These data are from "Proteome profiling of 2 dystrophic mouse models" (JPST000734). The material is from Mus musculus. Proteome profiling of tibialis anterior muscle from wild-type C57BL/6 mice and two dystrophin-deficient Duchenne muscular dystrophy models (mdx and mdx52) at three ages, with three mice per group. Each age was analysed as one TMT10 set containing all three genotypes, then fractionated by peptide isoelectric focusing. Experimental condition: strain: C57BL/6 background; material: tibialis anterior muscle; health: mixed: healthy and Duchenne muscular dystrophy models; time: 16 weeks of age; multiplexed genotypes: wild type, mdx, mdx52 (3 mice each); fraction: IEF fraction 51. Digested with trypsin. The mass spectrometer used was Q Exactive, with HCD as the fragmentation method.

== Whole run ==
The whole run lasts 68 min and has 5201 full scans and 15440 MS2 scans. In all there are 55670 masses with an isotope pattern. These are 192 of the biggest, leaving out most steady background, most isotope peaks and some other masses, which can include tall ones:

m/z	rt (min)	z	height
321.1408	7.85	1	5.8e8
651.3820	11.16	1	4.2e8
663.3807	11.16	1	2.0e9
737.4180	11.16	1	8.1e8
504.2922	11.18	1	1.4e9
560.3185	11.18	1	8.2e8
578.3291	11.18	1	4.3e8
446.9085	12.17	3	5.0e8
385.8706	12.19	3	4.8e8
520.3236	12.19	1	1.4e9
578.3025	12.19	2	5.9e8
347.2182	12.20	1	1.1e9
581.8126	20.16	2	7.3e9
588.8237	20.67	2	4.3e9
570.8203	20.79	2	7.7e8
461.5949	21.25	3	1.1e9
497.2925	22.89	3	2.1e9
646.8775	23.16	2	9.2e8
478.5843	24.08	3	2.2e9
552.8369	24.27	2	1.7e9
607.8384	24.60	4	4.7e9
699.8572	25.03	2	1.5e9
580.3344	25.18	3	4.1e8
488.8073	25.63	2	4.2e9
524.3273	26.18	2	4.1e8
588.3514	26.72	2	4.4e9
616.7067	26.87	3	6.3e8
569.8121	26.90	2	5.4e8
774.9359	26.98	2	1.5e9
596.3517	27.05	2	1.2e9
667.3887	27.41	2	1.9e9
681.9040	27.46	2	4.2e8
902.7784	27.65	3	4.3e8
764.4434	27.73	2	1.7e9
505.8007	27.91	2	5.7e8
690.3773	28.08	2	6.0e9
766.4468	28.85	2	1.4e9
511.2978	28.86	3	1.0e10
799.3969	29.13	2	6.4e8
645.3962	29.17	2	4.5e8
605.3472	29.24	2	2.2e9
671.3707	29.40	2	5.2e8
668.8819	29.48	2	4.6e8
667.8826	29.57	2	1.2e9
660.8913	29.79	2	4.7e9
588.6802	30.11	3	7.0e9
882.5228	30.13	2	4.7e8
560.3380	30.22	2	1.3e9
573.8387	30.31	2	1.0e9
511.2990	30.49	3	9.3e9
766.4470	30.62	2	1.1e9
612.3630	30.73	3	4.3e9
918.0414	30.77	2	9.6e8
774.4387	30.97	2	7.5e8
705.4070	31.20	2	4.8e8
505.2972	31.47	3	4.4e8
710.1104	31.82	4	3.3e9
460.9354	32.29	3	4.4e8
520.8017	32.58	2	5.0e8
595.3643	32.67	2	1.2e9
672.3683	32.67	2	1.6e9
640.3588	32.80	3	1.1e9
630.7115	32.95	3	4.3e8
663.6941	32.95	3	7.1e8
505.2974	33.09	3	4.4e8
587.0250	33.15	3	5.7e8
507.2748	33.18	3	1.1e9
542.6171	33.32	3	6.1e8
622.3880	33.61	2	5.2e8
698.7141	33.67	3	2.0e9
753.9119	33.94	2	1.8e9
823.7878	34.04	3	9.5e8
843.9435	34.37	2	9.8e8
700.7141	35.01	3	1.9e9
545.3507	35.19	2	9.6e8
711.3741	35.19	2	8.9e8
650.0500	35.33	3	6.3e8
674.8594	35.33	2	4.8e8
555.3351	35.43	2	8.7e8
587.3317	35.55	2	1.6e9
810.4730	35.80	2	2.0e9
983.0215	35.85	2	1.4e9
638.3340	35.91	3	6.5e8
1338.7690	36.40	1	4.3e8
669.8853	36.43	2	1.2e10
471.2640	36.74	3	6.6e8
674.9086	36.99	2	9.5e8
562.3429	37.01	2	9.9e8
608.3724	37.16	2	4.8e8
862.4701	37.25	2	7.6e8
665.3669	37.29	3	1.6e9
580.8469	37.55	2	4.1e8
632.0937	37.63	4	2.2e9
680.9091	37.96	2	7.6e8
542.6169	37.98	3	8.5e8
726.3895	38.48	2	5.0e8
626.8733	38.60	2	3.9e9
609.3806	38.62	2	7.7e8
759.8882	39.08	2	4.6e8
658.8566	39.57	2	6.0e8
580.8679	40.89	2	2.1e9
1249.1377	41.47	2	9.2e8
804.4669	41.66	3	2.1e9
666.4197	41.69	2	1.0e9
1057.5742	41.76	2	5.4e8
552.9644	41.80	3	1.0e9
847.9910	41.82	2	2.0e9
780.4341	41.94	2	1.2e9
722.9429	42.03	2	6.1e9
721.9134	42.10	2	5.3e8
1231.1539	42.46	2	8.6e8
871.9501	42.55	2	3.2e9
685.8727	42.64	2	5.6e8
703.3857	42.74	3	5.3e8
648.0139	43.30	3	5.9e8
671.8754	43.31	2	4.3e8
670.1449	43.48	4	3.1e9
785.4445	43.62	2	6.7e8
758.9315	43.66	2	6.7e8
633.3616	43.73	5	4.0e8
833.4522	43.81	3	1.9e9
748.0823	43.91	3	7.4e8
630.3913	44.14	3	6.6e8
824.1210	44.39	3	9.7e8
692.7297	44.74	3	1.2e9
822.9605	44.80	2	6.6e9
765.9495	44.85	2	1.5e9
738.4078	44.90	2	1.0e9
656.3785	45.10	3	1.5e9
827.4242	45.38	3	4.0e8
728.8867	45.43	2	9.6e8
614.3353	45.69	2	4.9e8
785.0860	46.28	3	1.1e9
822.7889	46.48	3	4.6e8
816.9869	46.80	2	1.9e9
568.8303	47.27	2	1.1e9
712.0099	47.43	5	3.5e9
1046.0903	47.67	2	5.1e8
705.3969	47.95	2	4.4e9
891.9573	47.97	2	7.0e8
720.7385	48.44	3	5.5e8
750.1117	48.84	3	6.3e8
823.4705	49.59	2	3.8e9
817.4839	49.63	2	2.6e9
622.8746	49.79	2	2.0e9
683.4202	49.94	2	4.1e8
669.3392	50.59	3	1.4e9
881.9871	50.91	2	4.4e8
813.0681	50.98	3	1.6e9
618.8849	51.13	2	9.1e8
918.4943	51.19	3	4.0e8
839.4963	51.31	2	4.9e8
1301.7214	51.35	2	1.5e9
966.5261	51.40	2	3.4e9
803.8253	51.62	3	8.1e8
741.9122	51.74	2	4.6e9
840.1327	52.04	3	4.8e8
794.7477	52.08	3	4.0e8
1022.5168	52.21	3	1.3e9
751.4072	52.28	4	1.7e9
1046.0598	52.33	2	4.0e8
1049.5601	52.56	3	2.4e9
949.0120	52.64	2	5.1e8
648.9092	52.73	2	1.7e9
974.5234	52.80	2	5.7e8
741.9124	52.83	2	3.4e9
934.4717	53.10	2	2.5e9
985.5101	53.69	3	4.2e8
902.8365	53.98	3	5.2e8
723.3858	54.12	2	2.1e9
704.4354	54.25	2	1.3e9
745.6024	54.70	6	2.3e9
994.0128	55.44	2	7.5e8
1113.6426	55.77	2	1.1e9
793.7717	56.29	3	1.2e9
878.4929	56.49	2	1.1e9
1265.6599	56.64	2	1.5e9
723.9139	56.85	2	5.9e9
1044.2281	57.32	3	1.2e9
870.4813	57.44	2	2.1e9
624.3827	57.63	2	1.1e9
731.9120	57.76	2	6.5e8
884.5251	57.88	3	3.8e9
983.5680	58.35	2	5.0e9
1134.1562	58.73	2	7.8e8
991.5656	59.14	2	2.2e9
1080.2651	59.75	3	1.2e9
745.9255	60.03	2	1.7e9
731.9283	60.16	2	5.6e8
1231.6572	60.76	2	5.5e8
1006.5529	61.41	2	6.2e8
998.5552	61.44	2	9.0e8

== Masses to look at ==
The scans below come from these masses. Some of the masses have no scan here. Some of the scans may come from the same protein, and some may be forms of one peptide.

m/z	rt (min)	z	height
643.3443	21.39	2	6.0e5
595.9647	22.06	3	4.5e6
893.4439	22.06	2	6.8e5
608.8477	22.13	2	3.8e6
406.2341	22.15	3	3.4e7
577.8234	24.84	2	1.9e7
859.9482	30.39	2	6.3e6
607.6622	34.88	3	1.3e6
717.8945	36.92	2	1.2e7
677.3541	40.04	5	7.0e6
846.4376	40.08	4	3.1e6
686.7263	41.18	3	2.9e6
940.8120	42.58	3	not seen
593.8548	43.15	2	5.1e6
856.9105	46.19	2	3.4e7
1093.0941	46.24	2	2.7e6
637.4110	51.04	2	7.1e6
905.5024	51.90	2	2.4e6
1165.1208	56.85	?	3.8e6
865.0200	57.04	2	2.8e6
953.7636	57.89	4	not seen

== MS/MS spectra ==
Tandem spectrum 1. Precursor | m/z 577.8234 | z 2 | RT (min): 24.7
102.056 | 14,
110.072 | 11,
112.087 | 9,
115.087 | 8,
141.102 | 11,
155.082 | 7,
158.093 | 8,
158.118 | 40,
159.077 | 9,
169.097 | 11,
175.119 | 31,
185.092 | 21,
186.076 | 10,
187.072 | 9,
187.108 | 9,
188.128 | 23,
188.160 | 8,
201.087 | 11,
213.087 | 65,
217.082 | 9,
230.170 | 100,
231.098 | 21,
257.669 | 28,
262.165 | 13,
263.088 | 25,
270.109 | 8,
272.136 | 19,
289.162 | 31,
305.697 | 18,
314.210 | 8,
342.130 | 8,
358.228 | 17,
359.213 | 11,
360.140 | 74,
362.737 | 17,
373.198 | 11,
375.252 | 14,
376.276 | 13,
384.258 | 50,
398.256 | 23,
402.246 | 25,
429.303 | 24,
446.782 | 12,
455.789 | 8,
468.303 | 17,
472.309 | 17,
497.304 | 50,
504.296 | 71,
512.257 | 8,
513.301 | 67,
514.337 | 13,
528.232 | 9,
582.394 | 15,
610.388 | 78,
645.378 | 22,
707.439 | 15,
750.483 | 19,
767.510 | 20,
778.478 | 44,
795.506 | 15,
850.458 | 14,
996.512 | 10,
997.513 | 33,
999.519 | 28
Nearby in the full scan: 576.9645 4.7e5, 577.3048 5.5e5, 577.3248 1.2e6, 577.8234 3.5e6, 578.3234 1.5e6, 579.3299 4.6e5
Fragment annotation: Imm-E = 102.056 | Imm-R-NH3 = 112.087 | tag ion = 230.170 | y2+ = 263.088 | y3-H2O+ = 342.130 | b1+ = 358.228 | y3+ = 360.140 | b4++ = 362.737 | b5++ = 398.256 | b6++ = 446.782 | b2-NH3+ = 497.304 | b7++ = 504.296 | y5+ = 528.232 | b3-NH3+ = 610.388 | b4-NH3+ = 707.439 | a5+ = 767.510 | b5-NH3+ = 778.478 | b5+ = 795.506
Top hit: (+229.16)-QRLPAPDE 0.99

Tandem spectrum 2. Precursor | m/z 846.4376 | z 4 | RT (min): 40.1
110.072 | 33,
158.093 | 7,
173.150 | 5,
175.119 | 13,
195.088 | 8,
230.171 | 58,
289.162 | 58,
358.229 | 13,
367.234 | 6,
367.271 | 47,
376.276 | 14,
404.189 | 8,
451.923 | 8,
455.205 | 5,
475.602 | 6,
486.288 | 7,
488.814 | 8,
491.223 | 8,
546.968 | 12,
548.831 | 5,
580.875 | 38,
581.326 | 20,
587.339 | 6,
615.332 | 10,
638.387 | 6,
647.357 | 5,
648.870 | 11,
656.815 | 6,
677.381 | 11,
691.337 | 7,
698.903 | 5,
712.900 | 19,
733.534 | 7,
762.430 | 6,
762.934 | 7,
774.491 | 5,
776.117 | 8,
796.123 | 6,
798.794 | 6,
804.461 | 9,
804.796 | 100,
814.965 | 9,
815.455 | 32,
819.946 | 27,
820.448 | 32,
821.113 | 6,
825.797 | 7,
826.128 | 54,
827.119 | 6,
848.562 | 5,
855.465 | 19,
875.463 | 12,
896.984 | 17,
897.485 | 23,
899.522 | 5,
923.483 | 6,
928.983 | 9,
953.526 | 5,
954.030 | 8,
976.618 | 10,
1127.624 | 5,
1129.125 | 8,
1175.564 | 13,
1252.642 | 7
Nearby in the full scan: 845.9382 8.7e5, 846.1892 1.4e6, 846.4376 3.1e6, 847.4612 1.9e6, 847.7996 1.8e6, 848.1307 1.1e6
Fragment annotation: Imm-H = 110.072 | y1-NH3+ = 158.093 | y1+ = 175.119 | tag ion = 230.171 | y3+ = 289.162 | b1+ = 367.234 | y4+ = 404.189 | b9+++ = 451.923 | b10+++ = 475.602 | y5+ = 491.223 | b12+++ = 546.968 | b6++ = 548.831 | b3+ = 581.326 | b8++ = 648.870 | y13++ = 656.815 | b9++ = 677.381 | y7+ = 691.337 | b10++ = 712.900 | b11++ = 762.430 | b11++ iso1 = 762.934 | b12++ = 819.946 | b12++ iso1 = 820.448 | b13++ = 855.465 | y9+ = 875.463 | b14++ = 928.983 | y12+ = 1175.564
Top hit: (+229.16)-HVDK(+229.16)GTAEGAVDAM(+15.99)LVHGQDAITVSN(+0.98)GGR isolated at M+2 0.85

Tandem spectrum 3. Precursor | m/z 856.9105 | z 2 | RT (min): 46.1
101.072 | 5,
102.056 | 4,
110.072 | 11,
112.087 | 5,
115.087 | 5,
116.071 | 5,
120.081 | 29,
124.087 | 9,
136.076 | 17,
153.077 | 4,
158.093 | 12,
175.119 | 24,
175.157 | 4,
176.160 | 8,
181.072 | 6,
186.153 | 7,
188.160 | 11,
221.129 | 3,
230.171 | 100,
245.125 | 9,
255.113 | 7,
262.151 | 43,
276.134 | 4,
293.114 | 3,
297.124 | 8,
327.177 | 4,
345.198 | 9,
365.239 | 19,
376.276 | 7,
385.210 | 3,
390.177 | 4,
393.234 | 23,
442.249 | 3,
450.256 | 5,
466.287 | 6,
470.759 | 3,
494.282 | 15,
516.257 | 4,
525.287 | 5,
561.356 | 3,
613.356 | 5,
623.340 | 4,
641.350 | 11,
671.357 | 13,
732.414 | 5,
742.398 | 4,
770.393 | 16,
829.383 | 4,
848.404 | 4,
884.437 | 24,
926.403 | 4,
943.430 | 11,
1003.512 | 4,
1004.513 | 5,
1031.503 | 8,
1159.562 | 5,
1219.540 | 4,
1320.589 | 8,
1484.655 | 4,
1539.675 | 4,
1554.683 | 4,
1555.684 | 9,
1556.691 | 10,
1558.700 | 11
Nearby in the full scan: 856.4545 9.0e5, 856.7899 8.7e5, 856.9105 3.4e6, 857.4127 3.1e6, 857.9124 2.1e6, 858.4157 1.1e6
Fragment annotation: Imm-Q = 101.072 | Imm-E = 102.056 | Imm-R-NH3 = 112.087 | Imm-F = 120.081 | Imm-Y = 136.076 | y1-NH3+ = 158.093 | y1+ = 175.119 | tag ion = 230.171 | y2-NH3+ = 245.125 | y2+ = 262.151 | internal FQ = 276.134 | internal YE = 293.114 | a1+ = 365.239 | internal NFQ = 390.177 | b1+ = 393.234 | a2+ = 466.287 | b2+ = 494.282 | a3+ = 613.356 | b3-H2O+ = 623.340 | b3+ = 641.350 | a4+ = 742.398 | b4+ = 770.393 | y6+ = 829.383 | p-NH3++ = 848.404 | b5+ = 884.437 | y7-NH3+ = 926.403 | y7+ = 943.430 | a6+ = 1003.512 | b6+ = 1031.503 | b7+ = 1159.562 | y9+ = 1219.540 | y10+ = 1320.589
Top hit: (+229.16)-YTFENFQYESR 0.99

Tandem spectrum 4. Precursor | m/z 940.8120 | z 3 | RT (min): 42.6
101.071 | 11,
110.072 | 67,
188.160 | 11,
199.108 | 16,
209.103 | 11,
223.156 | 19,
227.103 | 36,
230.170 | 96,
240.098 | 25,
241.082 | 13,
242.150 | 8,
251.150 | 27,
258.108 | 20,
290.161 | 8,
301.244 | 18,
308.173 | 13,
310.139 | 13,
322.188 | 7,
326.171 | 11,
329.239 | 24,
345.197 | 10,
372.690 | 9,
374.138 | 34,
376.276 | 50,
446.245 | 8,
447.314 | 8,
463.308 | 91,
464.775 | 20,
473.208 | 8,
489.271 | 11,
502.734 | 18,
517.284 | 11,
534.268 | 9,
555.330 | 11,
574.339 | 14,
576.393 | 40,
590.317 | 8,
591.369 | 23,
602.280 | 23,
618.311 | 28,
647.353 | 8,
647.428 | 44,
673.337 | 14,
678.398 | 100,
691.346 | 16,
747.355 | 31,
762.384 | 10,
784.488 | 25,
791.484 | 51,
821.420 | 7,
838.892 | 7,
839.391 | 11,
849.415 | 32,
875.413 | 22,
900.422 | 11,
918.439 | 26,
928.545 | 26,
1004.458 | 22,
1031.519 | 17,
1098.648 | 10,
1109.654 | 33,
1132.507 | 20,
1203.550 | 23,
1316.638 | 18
Fragment annotation: Imm-Q = 101.071 | Imm-H = 110.072 | internal LH-CO = 223.156 | tag ion = 230.170 | internal EQ-H2O = 240.098 | internal LQ = 242.150 | internal LH = 251.150 | internal EQ = 258.108 | a1+ = 301.244 | internal GLH = 308.173 | b1+ = 329.239 | y1+ = 376.276 | y2+ = 463.308 | y6++ = 464.775 | b2+ = 489.271 | y3-NH3+ = 574.339 | a3+ = 590.317 | y3+ = 591.369 | b3+ = 618.311 | y4+ = 678.398 | b4+ = 747.355 | y5+ = 791.484 | b5+ = 875.413 | y6+ = 928.545 | b6+ = 1004.458 | y8+ = 1098.648 | b7+ = 1132.507 | b8+ = 1203.550 | b9+ = 1316.638
Top hit: (+229.16)-VC(+57.02)EEQEQALQEM(+15.99)GLHLSQSK(+229.16) isolated at M+2 0.99

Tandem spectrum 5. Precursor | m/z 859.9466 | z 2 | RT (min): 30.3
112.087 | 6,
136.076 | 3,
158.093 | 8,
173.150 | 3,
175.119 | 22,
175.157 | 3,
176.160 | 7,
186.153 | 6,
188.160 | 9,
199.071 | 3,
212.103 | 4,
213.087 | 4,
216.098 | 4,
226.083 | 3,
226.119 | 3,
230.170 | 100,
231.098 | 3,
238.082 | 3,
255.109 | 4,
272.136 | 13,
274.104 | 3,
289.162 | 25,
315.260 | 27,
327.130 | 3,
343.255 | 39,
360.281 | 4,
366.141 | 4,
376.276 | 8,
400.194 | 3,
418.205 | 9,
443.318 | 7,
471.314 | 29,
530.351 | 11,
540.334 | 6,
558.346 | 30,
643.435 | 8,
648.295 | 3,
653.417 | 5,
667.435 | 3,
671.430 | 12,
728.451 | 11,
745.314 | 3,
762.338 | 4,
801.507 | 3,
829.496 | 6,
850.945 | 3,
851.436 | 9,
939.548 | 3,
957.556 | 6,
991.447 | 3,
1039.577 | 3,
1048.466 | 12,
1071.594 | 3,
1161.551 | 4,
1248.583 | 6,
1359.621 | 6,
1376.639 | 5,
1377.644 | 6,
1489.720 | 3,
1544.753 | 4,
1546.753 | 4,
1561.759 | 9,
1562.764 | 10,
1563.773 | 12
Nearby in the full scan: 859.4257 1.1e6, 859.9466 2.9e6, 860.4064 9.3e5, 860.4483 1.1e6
Fragment annotation: none
Top hit: none found

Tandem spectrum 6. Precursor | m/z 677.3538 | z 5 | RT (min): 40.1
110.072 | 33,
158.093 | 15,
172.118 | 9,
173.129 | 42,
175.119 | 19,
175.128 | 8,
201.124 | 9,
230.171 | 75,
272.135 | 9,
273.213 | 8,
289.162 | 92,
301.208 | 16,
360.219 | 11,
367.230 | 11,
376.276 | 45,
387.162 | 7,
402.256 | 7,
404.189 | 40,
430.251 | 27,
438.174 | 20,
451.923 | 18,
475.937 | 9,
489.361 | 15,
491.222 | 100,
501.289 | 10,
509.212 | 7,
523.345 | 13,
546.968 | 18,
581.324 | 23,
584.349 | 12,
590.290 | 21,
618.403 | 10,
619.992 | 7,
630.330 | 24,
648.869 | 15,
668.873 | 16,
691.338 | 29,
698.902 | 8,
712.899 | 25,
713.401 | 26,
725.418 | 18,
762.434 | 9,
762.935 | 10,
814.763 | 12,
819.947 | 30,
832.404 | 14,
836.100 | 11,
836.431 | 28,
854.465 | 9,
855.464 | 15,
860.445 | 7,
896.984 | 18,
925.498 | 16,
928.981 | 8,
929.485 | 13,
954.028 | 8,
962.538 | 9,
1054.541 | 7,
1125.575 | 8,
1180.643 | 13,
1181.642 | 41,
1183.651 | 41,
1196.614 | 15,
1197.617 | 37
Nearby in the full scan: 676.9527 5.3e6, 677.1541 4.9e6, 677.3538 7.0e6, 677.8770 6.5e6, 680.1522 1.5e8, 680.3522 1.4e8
Fragment annotation: Imm-H = 110.072 | y1-NH3+ = 158.093 | internal TV-CO = 173.129 | y1+ = 175.119 | internal TV = 201.124 | tag ion = 230.171 | y3-NH3+ = 272.135 | y3+ = 289.162 | b1+ = 367.230 | y4-NH3+ = 387.162 | y4+ = 404.189 | internal HGQD = 438.174 | b9+++ = 451.923 | y5+ = 491.222 | b12+++ = 546.968 | b3+ = 581.324 | b7++ = 584.349 | y6+ = 590.290 | b8++ = 648.869 | b9-NH3++ = 668.873 | y7+ = 691.338 | b10++ = 712.899 | b10++ iso1 = 713.401 | b11++ = 762.434 | b11++ iso1 = 762.935 | b12++ = 819.947 | b20+++ = 836.100 | b20+++ iso1 = 836.431 | b13++ = 855.464 | b14++ = 928.981 | b14++ iso1 = 929.485
Top hit: (+229.16)-HVDK(+229.16)GTAEGAVDAM(+15.99)LVHGQDAITVSN(+0.98)GGR isolated at M+2 0.90

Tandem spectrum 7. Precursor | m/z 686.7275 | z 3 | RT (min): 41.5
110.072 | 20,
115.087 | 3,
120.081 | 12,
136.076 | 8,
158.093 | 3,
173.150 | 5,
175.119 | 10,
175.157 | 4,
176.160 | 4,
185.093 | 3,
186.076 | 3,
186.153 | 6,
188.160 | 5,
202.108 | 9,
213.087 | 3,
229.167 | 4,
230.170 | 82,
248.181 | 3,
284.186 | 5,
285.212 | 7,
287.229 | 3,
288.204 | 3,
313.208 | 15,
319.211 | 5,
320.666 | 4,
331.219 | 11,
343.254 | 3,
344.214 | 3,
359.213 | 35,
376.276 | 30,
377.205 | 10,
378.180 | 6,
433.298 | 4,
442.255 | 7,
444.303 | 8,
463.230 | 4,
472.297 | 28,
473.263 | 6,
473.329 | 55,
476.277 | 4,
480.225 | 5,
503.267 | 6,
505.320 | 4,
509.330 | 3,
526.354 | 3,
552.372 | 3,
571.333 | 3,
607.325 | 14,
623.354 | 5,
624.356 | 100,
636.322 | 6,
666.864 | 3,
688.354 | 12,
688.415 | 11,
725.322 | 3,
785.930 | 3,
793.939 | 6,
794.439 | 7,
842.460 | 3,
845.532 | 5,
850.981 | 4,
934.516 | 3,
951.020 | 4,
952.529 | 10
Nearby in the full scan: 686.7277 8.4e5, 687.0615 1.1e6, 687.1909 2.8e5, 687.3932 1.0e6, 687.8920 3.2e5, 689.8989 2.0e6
Fragment annotation: Imm-F = 120.081 | tag ion = 230.170 | a1+ = 331.219 | b1+ = 359.213 | y1+ = 376.276 | a2+ = 444.303 | b2+ = 472.297 | y2+ = 473.329 | b6++ = 476.277 | b8++ = 607.325 | y12++ = 793.939 | y12++ iso1 = 794.439 | y6+ = 845.532 | b6-NH3+ = 934.516
Top hit: (+229.16)-EIPPERFN(+0.98)TTAVPK(+229.16) 0.40

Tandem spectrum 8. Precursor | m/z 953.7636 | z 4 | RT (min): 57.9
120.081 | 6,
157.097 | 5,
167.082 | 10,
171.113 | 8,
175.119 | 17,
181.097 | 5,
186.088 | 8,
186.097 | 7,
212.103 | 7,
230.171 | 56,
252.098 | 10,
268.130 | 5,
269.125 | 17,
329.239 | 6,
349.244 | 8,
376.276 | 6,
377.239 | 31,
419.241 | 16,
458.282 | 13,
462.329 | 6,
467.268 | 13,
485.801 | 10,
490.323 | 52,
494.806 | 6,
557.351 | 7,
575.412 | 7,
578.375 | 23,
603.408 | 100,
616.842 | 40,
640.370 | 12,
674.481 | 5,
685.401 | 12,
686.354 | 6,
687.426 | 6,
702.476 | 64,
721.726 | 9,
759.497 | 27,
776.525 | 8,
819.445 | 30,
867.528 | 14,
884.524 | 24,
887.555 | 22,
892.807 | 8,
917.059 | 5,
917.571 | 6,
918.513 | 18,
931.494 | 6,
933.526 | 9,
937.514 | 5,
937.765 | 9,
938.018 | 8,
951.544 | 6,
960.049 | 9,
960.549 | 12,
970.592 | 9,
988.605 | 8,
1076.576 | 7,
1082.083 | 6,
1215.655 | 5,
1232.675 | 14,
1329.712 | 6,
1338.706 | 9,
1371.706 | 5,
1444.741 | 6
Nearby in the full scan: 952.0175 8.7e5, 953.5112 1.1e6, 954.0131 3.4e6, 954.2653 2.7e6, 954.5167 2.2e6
Fragment annotation: Imm-F = 120.081 | internal VG = 157.097 | internal GI = 171.113 | y1+ = 175.119 | internal GQ = 186.088 | tag ion = 230.171 | a1+ = 349.244 | b1+ = 377.239 | y3+ = 419.241 | a2+ = 462.329 | y8++ = 467.268 | b2+ = 490.323 | a3+ = 575.412 | b3+ = 603.408 | y11++ = 616.842 | y15+++ = 640.370 | a4+ = 674.481 | internal DLTK(+229.16) = 687.426 | b4+ = 702.476 | y17+++ = 721.726 | b5+ = 759.497 | b6+ = 887.555 | y22+++ = 892.807 | y8+ = 933.526 | p-CH4SO++++ = 937.514 | p-CH4SO++++ iso1 = 937.765 | p-CH4SO++++ iso2 = 938.018 | y15-NH3++ = 951.544 | y15++ = 960.049 | y15++ iso1 = 960.549 | b7-H2O+ = 970.592 | b7+ = 988.605 | y17++ = 1082.083 | b9-NH3+ = 1215.655 | y22++ = 1338.706
Top hit: (+229.16)-FLLVGQTM(+15.99)PTSLDEDLTK(+229.16)DGIEALSSRPFR isolated at M+1 0.95

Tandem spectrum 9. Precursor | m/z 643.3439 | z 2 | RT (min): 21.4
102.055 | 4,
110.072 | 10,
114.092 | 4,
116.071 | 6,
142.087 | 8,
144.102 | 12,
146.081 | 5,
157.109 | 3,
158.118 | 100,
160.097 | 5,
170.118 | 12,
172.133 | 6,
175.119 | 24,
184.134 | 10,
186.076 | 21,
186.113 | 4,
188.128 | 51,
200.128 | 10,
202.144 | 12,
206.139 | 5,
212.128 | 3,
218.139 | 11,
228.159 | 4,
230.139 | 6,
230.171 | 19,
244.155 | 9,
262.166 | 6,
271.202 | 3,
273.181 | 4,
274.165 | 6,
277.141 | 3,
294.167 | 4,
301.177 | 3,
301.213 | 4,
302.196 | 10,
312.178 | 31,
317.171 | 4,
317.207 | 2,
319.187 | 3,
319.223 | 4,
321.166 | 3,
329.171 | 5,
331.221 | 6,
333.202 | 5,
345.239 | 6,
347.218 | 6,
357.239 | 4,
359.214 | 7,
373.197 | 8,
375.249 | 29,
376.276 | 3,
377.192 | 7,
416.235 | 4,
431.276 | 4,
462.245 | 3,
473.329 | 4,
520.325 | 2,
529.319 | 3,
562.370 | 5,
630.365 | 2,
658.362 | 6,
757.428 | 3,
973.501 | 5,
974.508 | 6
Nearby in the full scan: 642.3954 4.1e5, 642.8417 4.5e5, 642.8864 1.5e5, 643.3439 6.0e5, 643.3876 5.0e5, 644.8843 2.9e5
Fragment annotation: Imm-E = 102.055 | Imm-H = 110.072 | y1-H2O+ = 157.109 | y1+ = 175.119 | tag ion = 230.171 | y2-H2O+ = 294.167 | y2+ = 312.178 | a1+ = 331.221 | b1+ = 359.214 | b2+ = 416.235 | b3+ = 529.319 | a4+ = 630.365 | b4+ = 658.362 | b5+ = 757.428 | b7+ = 973.501 | b7+ iso1 = 974.508
Top hit: (+229.16)-EGLEVTDHR isolated at M+1 0.99

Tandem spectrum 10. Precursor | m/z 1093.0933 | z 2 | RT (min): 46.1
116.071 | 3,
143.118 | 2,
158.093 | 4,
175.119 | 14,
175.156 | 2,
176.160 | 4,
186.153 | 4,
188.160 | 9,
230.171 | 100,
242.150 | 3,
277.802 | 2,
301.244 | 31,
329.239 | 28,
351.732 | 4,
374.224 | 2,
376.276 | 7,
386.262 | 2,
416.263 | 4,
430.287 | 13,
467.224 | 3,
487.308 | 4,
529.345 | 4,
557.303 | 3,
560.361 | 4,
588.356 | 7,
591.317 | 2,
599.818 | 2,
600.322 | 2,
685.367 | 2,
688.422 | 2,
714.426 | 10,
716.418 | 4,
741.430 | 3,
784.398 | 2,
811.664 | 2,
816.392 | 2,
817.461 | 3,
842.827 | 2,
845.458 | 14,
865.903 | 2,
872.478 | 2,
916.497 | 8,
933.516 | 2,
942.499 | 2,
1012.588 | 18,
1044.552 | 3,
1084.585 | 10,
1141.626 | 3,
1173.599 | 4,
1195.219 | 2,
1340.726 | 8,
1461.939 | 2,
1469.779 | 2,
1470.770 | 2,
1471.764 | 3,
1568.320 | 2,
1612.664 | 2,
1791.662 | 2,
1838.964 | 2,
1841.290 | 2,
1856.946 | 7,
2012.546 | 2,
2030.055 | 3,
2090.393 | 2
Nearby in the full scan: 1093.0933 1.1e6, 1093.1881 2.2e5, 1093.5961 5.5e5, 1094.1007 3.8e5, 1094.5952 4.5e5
Fragment annotation: y1-NH3+ = 158.093 | y1+ = 175.119 | tag ion = 230.171 | internal LQ = 242.150 | a1+ = 301.244 | b1+ = 329.239 | y4+ = 416.263 | b2+ = 430.287 | b3+ = 487.308 | y5+ = 529.345 | a4+ = 560.361 | b4+ = 588.356 | a5+ = 688.422 | y7+ = 714.426 | b5+ = 716.418 | a6+ = 817.461 | b6+ = 845.458 | b7+ = 916.497 | y10+ = 1012.588 | b8+ = 1044.552 | p-NH3++ = 1084.585 | y11+ = 1141.626 | b9+ = 1173.599 | y13+ = 1340.726 | y14+ = 1469.779 | y14+ iso1 = 1470.770 | b12+ = 1471.764 | y18+ = 1856.946
Top hit: (+229.16)-VTGTQEAQEGLQGQLGALR 0.99

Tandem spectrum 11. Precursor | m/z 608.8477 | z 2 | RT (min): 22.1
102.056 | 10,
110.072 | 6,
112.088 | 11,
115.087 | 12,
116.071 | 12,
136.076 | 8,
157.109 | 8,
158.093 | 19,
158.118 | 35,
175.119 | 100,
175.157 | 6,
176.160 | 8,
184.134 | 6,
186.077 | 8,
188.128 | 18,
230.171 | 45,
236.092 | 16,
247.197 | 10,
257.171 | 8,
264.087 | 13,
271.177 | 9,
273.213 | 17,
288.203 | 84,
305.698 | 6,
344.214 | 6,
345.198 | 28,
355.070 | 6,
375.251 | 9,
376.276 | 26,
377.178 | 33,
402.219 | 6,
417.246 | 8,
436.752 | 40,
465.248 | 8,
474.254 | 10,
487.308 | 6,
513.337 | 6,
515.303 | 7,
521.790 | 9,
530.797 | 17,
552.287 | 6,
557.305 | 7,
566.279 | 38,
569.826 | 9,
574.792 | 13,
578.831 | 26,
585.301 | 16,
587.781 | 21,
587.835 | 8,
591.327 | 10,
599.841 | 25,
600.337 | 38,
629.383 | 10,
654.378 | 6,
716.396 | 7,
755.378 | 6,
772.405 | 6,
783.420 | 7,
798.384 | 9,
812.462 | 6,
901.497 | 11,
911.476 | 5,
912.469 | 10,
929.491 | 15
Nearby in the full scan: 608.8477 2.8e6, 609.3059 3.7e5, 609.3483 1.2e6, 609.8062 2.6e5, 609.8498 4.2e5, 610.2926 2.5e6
Fragment annotation: Imm-E = 102.056 | Imm-R-NH3 = 112.088 | y1-H2O+ = 157.109 | y1-NH3+ = 158.093 | y1+ = 175.119 | tag ion = 230.171 | y2-NH3+ = 271.177 | y2+ = 288.203 | b1+ = 345.198 | b2+ = 402.219 | y3+ = 417.246 | y7++ = 436.752 | b6++ = 465.248 | a3+ = 487.308 | b3+ = 515.303 | b7++ = 521.790 | p-H2O++ = 599.841 | p-NH3++ = 600.337 | b4-NH3+ = 654.378 | b5-NH3+ = 783.420 | a6+ = 901.497 | b6-H2O+ = 911.476 | b6-NH3+ = 912.469 | b6+ = 929.491
Top hit: (+229.16)-DGLREEIR 0.98

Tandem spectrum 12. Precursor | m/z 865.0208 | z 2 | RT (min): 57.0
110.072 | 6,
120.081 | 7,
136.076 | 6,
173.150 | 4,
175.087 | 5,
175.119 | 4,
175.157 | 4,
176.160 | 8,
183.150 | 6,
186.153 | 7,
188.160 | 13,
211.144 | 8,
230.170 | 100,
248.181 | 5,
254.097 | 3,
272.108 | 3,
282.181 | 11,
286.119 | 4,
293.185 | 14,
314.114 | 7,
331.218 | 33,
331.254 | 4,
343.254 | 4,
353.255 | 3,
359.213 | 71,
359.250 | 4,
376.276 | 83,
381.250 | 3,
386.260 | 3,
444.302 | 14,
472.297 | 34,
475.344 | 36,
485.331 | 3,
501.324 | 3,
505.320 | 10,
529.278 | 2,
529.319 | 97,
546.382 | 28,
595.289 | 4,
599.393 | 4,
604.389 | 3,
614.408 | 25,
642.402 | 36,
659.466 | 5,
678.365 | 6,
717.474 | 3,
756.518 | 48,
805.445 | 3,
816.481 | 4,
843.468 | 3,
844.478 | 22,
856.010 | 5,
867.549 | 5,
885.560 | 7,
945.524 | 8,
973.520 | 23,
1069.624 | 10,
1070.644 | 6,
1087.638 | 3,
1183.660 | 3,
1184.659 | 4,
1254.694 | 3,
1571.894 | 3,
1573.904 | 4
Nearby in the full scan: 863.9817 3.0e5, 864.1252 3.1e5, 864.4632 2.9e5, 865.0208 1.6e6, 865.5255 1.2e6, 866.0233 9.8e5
Fragment annotation: internal PL-CO = 183.150 | internal PL = 211.144 | tag ion = 230.170 | internal PLA = 282.181 | a1+ = 331.218 | b1+ = 359.213 | y1-NH3+ = 359.250 | y1+ = 376.276 | internal PLAV = 381.250 | a2+ = 444.302 | b2+ = 472.297 | y2+ = 475.344 | a3+ = 501.324 | b3+ = 529.319 | y3+ = 546.382 | a4+ = 614.408 | b4+ = 642.402 | y4+ = 659.466 | y5+ = 756.518 | a5+ = 816.481 | b5+ = 844.478 | p-H2O++ = 856.010 | y6-H2O+ = 867.549 | y6+ = 885.560 | a6+ = 945.524 | b6+ = 973.520 | y7-H2O+ = 1069.624 | y7+ = 1087.638 | b8+ = 1183.660 | b8+ iso1 = 1184.659 | b9+ = 1254.694
Top hit: (+229.16)-ELGIW(+15.99)EPLAVK(+229.16) 0.90

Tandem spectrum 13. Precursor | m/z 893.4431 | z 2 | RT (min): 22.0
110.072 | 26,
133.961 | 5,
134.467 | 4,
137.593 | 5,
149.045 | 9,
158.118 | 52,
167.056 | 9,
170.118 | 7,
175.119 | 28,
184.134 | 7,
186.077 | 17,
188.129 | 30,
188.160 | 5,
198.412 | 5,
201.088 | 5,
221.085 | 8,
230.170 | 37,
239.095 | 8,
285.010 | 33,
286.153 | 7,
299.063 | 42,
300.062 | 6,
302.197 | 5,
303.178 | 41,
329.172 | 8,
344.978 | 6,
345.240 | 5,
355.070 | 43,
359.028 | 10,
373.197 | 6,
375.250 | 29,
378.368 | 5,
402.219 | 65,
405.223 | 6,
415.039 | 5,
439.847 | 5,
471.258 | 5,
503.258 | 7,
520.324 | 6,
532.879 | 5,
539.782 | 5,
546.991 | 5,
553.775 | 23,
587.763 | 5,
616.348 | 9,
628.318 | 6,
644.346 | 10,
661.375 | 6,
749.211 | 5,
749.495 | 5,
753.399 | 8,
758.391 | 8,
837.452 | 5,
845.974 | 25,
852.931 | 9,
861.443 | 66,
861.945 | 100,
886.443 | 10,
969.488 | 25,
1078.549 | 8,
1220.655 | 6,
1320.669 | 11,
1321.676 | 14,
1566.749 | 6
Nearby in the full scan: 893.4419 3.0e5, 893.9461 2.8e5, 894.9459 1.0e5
Fragment annotation: Imm-H = 110.072 | y1+ = 175.119 | tag ion = 230.170 | y2-NH3+ = 286.153 | y2+ = 303.178 | b2+ = 402.219 | y4+ = 503.258 | y5+ = 616.348 | b4+ = 644.346 | y6+ = 753.399 | b5+ = 758.391 | p-CH4SO++ = 861.443 | p-CH4SO++ iso1 = 861.945 | b6+ = 886.443 | b7-CH4SO+ = 969.488 | y11-CH4SO+ = 1320.669 | y11-CH4SO+ iso1 = 1321.676
Top hit: (+229.16)-GDLENQM(+15.99)HIAEQR 0.99

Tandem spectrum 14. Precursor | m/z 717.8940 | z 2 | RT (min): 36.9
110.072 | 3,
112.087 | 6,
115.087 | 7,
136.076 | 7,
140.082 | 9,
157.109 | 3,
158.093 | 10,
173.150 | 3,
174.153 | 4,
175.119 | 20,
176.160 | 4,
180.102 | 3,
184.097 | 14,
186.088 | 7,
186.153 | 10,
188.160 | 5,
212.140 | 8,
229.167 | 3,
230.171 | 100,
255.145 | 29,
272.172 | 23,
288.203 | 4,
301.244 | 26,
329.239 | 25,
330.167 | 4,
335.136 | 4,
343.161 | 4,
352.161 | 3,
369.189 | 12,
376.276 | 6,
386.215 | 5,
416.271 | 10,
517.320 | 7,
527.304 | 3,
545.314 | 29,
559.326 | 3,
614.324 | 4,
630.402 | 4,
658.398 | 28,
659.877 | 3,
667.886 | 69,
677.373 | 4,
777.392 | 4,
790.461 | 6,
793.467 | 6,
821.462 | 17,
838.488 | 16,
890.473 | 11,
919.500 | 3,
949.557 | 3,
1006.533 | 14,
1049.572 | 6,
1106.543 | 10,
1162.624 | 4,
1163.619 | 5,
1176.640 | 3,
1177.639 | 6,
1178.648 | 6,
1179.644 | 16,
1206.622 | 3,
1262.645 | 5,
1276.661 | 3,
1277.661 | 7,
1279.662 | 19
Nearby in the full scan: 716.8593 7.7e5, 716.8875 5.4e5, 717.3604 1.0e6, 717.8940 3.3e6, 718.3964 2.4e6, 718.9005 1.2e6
Fragment annotation: Imm-R-NH3 = 112.087 | Imm-Y = 136.076 | y1-H2O+ = 157.109 | y1-NH3+ = 158.093 | y1+ = 175.119 | tag ion = 230.171 | y2-NH3+ = 255.145 | y2+ = 272.172 | a1+ = 301.244 | b1+ = 329.239 | internal SEL = 330.167 | internal K(+100.02)N = 343.161 | y3-NH3+ = 369.189 | y3+ = 386.215 | b2+ = 416.271 | a3+ = 517.320 | b3-H2O+ = 527.304 | b3+ = 545.314 | y4+ = 614.324 | a4+ = 630.402 | b4+ = 658.398 | y5+ = 777.392 | a5+ = 793.467 | b5+ = 821.462 | y6+ = 890.473 | b6+ = 1049.572 | y8+ = 1106.543 | b7+ = 1163.619
Top hit: (+229.16)-VSELYK(+100.02)NPR 0.90

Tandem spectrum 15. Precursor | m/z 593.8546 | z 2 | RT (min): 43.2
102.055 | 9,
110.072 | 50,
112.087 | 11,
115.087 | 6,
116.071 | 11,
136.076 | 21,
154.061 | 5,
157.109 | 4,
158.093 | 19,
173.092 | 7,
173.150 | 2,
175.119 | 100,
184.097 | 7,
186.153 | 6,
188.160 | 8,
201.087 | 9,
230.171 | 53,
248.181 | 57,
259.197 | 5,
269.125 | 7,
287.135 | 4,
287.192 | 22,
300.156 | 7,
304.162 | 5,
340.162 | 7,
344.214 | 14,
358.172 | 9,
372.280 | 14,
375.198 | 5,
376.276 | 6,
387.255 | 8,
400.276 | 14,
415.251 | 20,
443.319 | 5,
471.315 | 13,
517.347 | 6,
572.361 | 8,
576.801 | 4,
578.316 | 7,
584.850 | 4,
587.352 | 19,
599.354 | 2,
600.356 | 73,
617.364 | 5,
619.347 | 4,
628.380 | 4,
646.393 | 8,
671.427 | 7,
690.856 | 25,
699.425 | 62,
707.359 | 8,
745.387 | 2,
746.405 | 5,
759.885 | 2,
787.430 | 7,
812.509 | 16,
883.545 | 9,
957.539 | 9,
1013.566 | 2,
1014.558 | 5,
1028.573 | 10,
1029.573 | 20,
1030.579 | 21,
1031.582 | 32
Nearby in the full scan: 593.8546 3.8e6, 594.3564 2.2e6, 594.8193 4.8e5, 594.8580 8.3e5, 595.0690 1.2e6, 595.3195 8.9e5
Fragment annotation: Imm-E = 102.055 | Imm-R-NH3 = 112.087 | y1-H2O+ = 157.109 | y1-NH3+ = 158.093 | internal AE-CO = 173.092 | y1+ = 175.119 | internal AE = 201.087 | tag ion = 230.171 | a1+ = 259.197 | y2-NH3+ = 287.135 | b1+ = 287.192 | internal AEV = 300.156 | y2+ = 304.162 | y3-NH3+ = 358.172 | a2+ = 372.280 | y3+ = 375.198 | b2+ = 400.276 | a3+ = 443.319 | b3+ = 471.315 | a4+ = 572.361 | p-H2O++ = 584.850 | y5+ = 587.352 | b4+ = 600.356 | a5+ = 671.427 | b5+ = 699.425 | y7+ = 787.430 | b6+ = 812.509 | b7+ = 883.545
Top hit: (+229.16)-GLAEVIAER 0.99

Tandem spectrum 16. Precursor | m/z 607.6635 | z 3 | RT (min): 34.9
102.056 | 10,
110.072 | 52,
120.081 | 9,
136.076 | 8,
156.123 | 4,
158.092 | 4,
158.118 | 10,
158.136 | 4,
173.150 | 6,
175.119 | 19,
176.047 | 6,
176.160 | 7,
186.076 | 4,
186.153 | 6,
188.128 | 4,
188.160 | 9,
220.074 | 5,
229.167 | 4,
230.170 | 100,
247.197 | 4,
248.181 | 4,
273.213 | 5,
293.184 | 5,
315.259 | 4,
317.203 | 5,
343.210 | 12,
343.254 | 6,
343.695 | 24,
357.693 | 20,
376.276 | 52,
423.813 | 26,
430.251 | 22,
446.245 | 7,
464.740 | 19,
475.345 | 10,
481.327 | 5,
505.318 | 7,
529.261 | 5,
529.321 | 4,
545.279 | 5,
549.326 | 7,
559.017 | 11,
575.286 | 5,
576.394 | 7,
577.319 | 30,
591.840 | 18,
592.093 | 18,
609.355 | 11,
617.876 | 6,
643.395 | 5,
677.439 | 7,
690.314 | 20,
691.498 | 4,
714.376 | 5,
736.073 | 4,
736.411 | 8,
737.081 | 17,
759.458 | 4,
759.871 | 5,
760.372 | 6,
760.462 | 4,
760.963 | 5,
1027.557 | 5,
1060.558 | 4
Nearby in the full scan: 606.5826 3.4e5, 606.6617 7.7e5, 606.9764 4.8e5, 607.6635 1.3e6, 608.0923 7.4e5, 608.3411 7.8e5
Fragment annotation: Imm-E = 102.056 | Imm-H = 110.072 | Imm-F = 120.081 | tag ion = 230.170 | a1+ = 273.213 | b4++ = 357.693 | y1+ = 376.276 | b2+ = 430.251 | b6++ = 464.740 | y2+ = 475.345 | b7++ = 529.261 | a3+ = 549.326 | y3+ = 576.394 | b3+ = 577.319 | y4+ = 677.439 | b4+ = 714.376
Top hit: (+229.16)-AEFHVDESTTVK(+229.16) 0.99

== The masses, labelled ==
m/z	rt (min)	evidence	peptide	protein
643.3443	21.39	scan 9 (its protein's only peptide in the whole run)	(+229.16)-EGLEVTDHR isolated at M+1	Acacb (rests on one peptide)
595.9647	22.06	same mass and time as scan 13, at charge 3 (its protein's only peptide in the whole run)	(+229.16)-GDLENQM(+15.99)HIAEQR	Arih2 (rests on one peptide)
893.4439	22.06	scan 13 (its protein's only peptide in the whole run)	(+229.16)-GDLENQM(+15.99)HIAEQR	Arih2 (rests on one peptide)
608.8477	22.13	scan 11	(+229.16)-DGLREEIR	Sync
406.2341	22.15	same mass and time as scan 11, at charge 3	(+229.16)-DGLREEIR	Sync
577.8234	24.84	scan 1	(+229.16)-QRLPAPDE	Pygm
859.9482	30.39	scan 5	unassigned	-
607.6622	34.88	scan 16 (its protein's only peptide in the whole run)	(+229.16)-AEFHVDESTTVK(+229.16)	Serpina1d (or a close relative) (rests on one peptide)
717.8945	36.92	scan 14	(+229.16)-VSELYK(+100.02)NPR	Pygm
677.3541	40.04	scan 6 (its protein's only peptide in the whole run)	(+229.16)-HVDK(+229.16)GTAEGAVDAM(+15.99)LVHGQDAITVSN(+0.98)GGR isolated at M+2	Emc1 (rests on one peptide)
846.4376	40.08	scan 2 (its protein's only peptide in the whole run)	(+229.16)-HVDK(+229.16)GTAEGAVDAM(+15.99)LVHGQDAITVSN(+0.98)GGR isolated at M+2	Emc1 (rests on one peptide)
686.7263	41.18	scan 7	(+229.16)-EIPPERFN(+0.98)TTAVPK(+229.16) (only a guess)	Myoz2, if the peptide is right
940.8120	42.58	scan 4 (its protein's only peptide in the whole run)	(+229.16)-VC(+57.02)EEQEQALQEM(+15.99)GLHLSQSK(+229.16) isolated at M+2	Rufy1 (rests on one peptide)
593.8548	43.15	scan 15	(+229.16)-GLAEVIAER	Pygm
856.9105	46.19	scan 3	(+229.16)-YTFENFQYESR	Myoz2
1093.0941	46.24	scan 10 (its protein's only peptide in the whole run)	(+229.16)-VTGTQEAQEGLQGQLGALR	Myoc (rests on one peptide)
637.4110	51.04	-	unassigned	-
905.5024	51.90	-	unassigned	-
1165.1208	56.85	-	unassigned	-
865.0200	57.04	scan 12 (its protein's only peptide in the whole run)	(+229.16)-ELGIW(+15.99)EPLAVK(+229.16)	Cct3 (rests on one peptide)
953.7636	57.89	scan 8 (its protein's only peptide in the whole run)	(+229.16)-FLLVGQTM(+15.99)PTSLDEDLTK(+229.16)DGIEALSSRPFR isolated at M+1	Usp24 (rests on one peptide)

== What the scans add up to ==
- Scans 1, 14 and 15: 3 peptides of Glycogen phosphorylase, muscle form (Pygm, Q9WUB3). These scans cover residues 499-507, 788-796 and 833-840 of its 842 residues.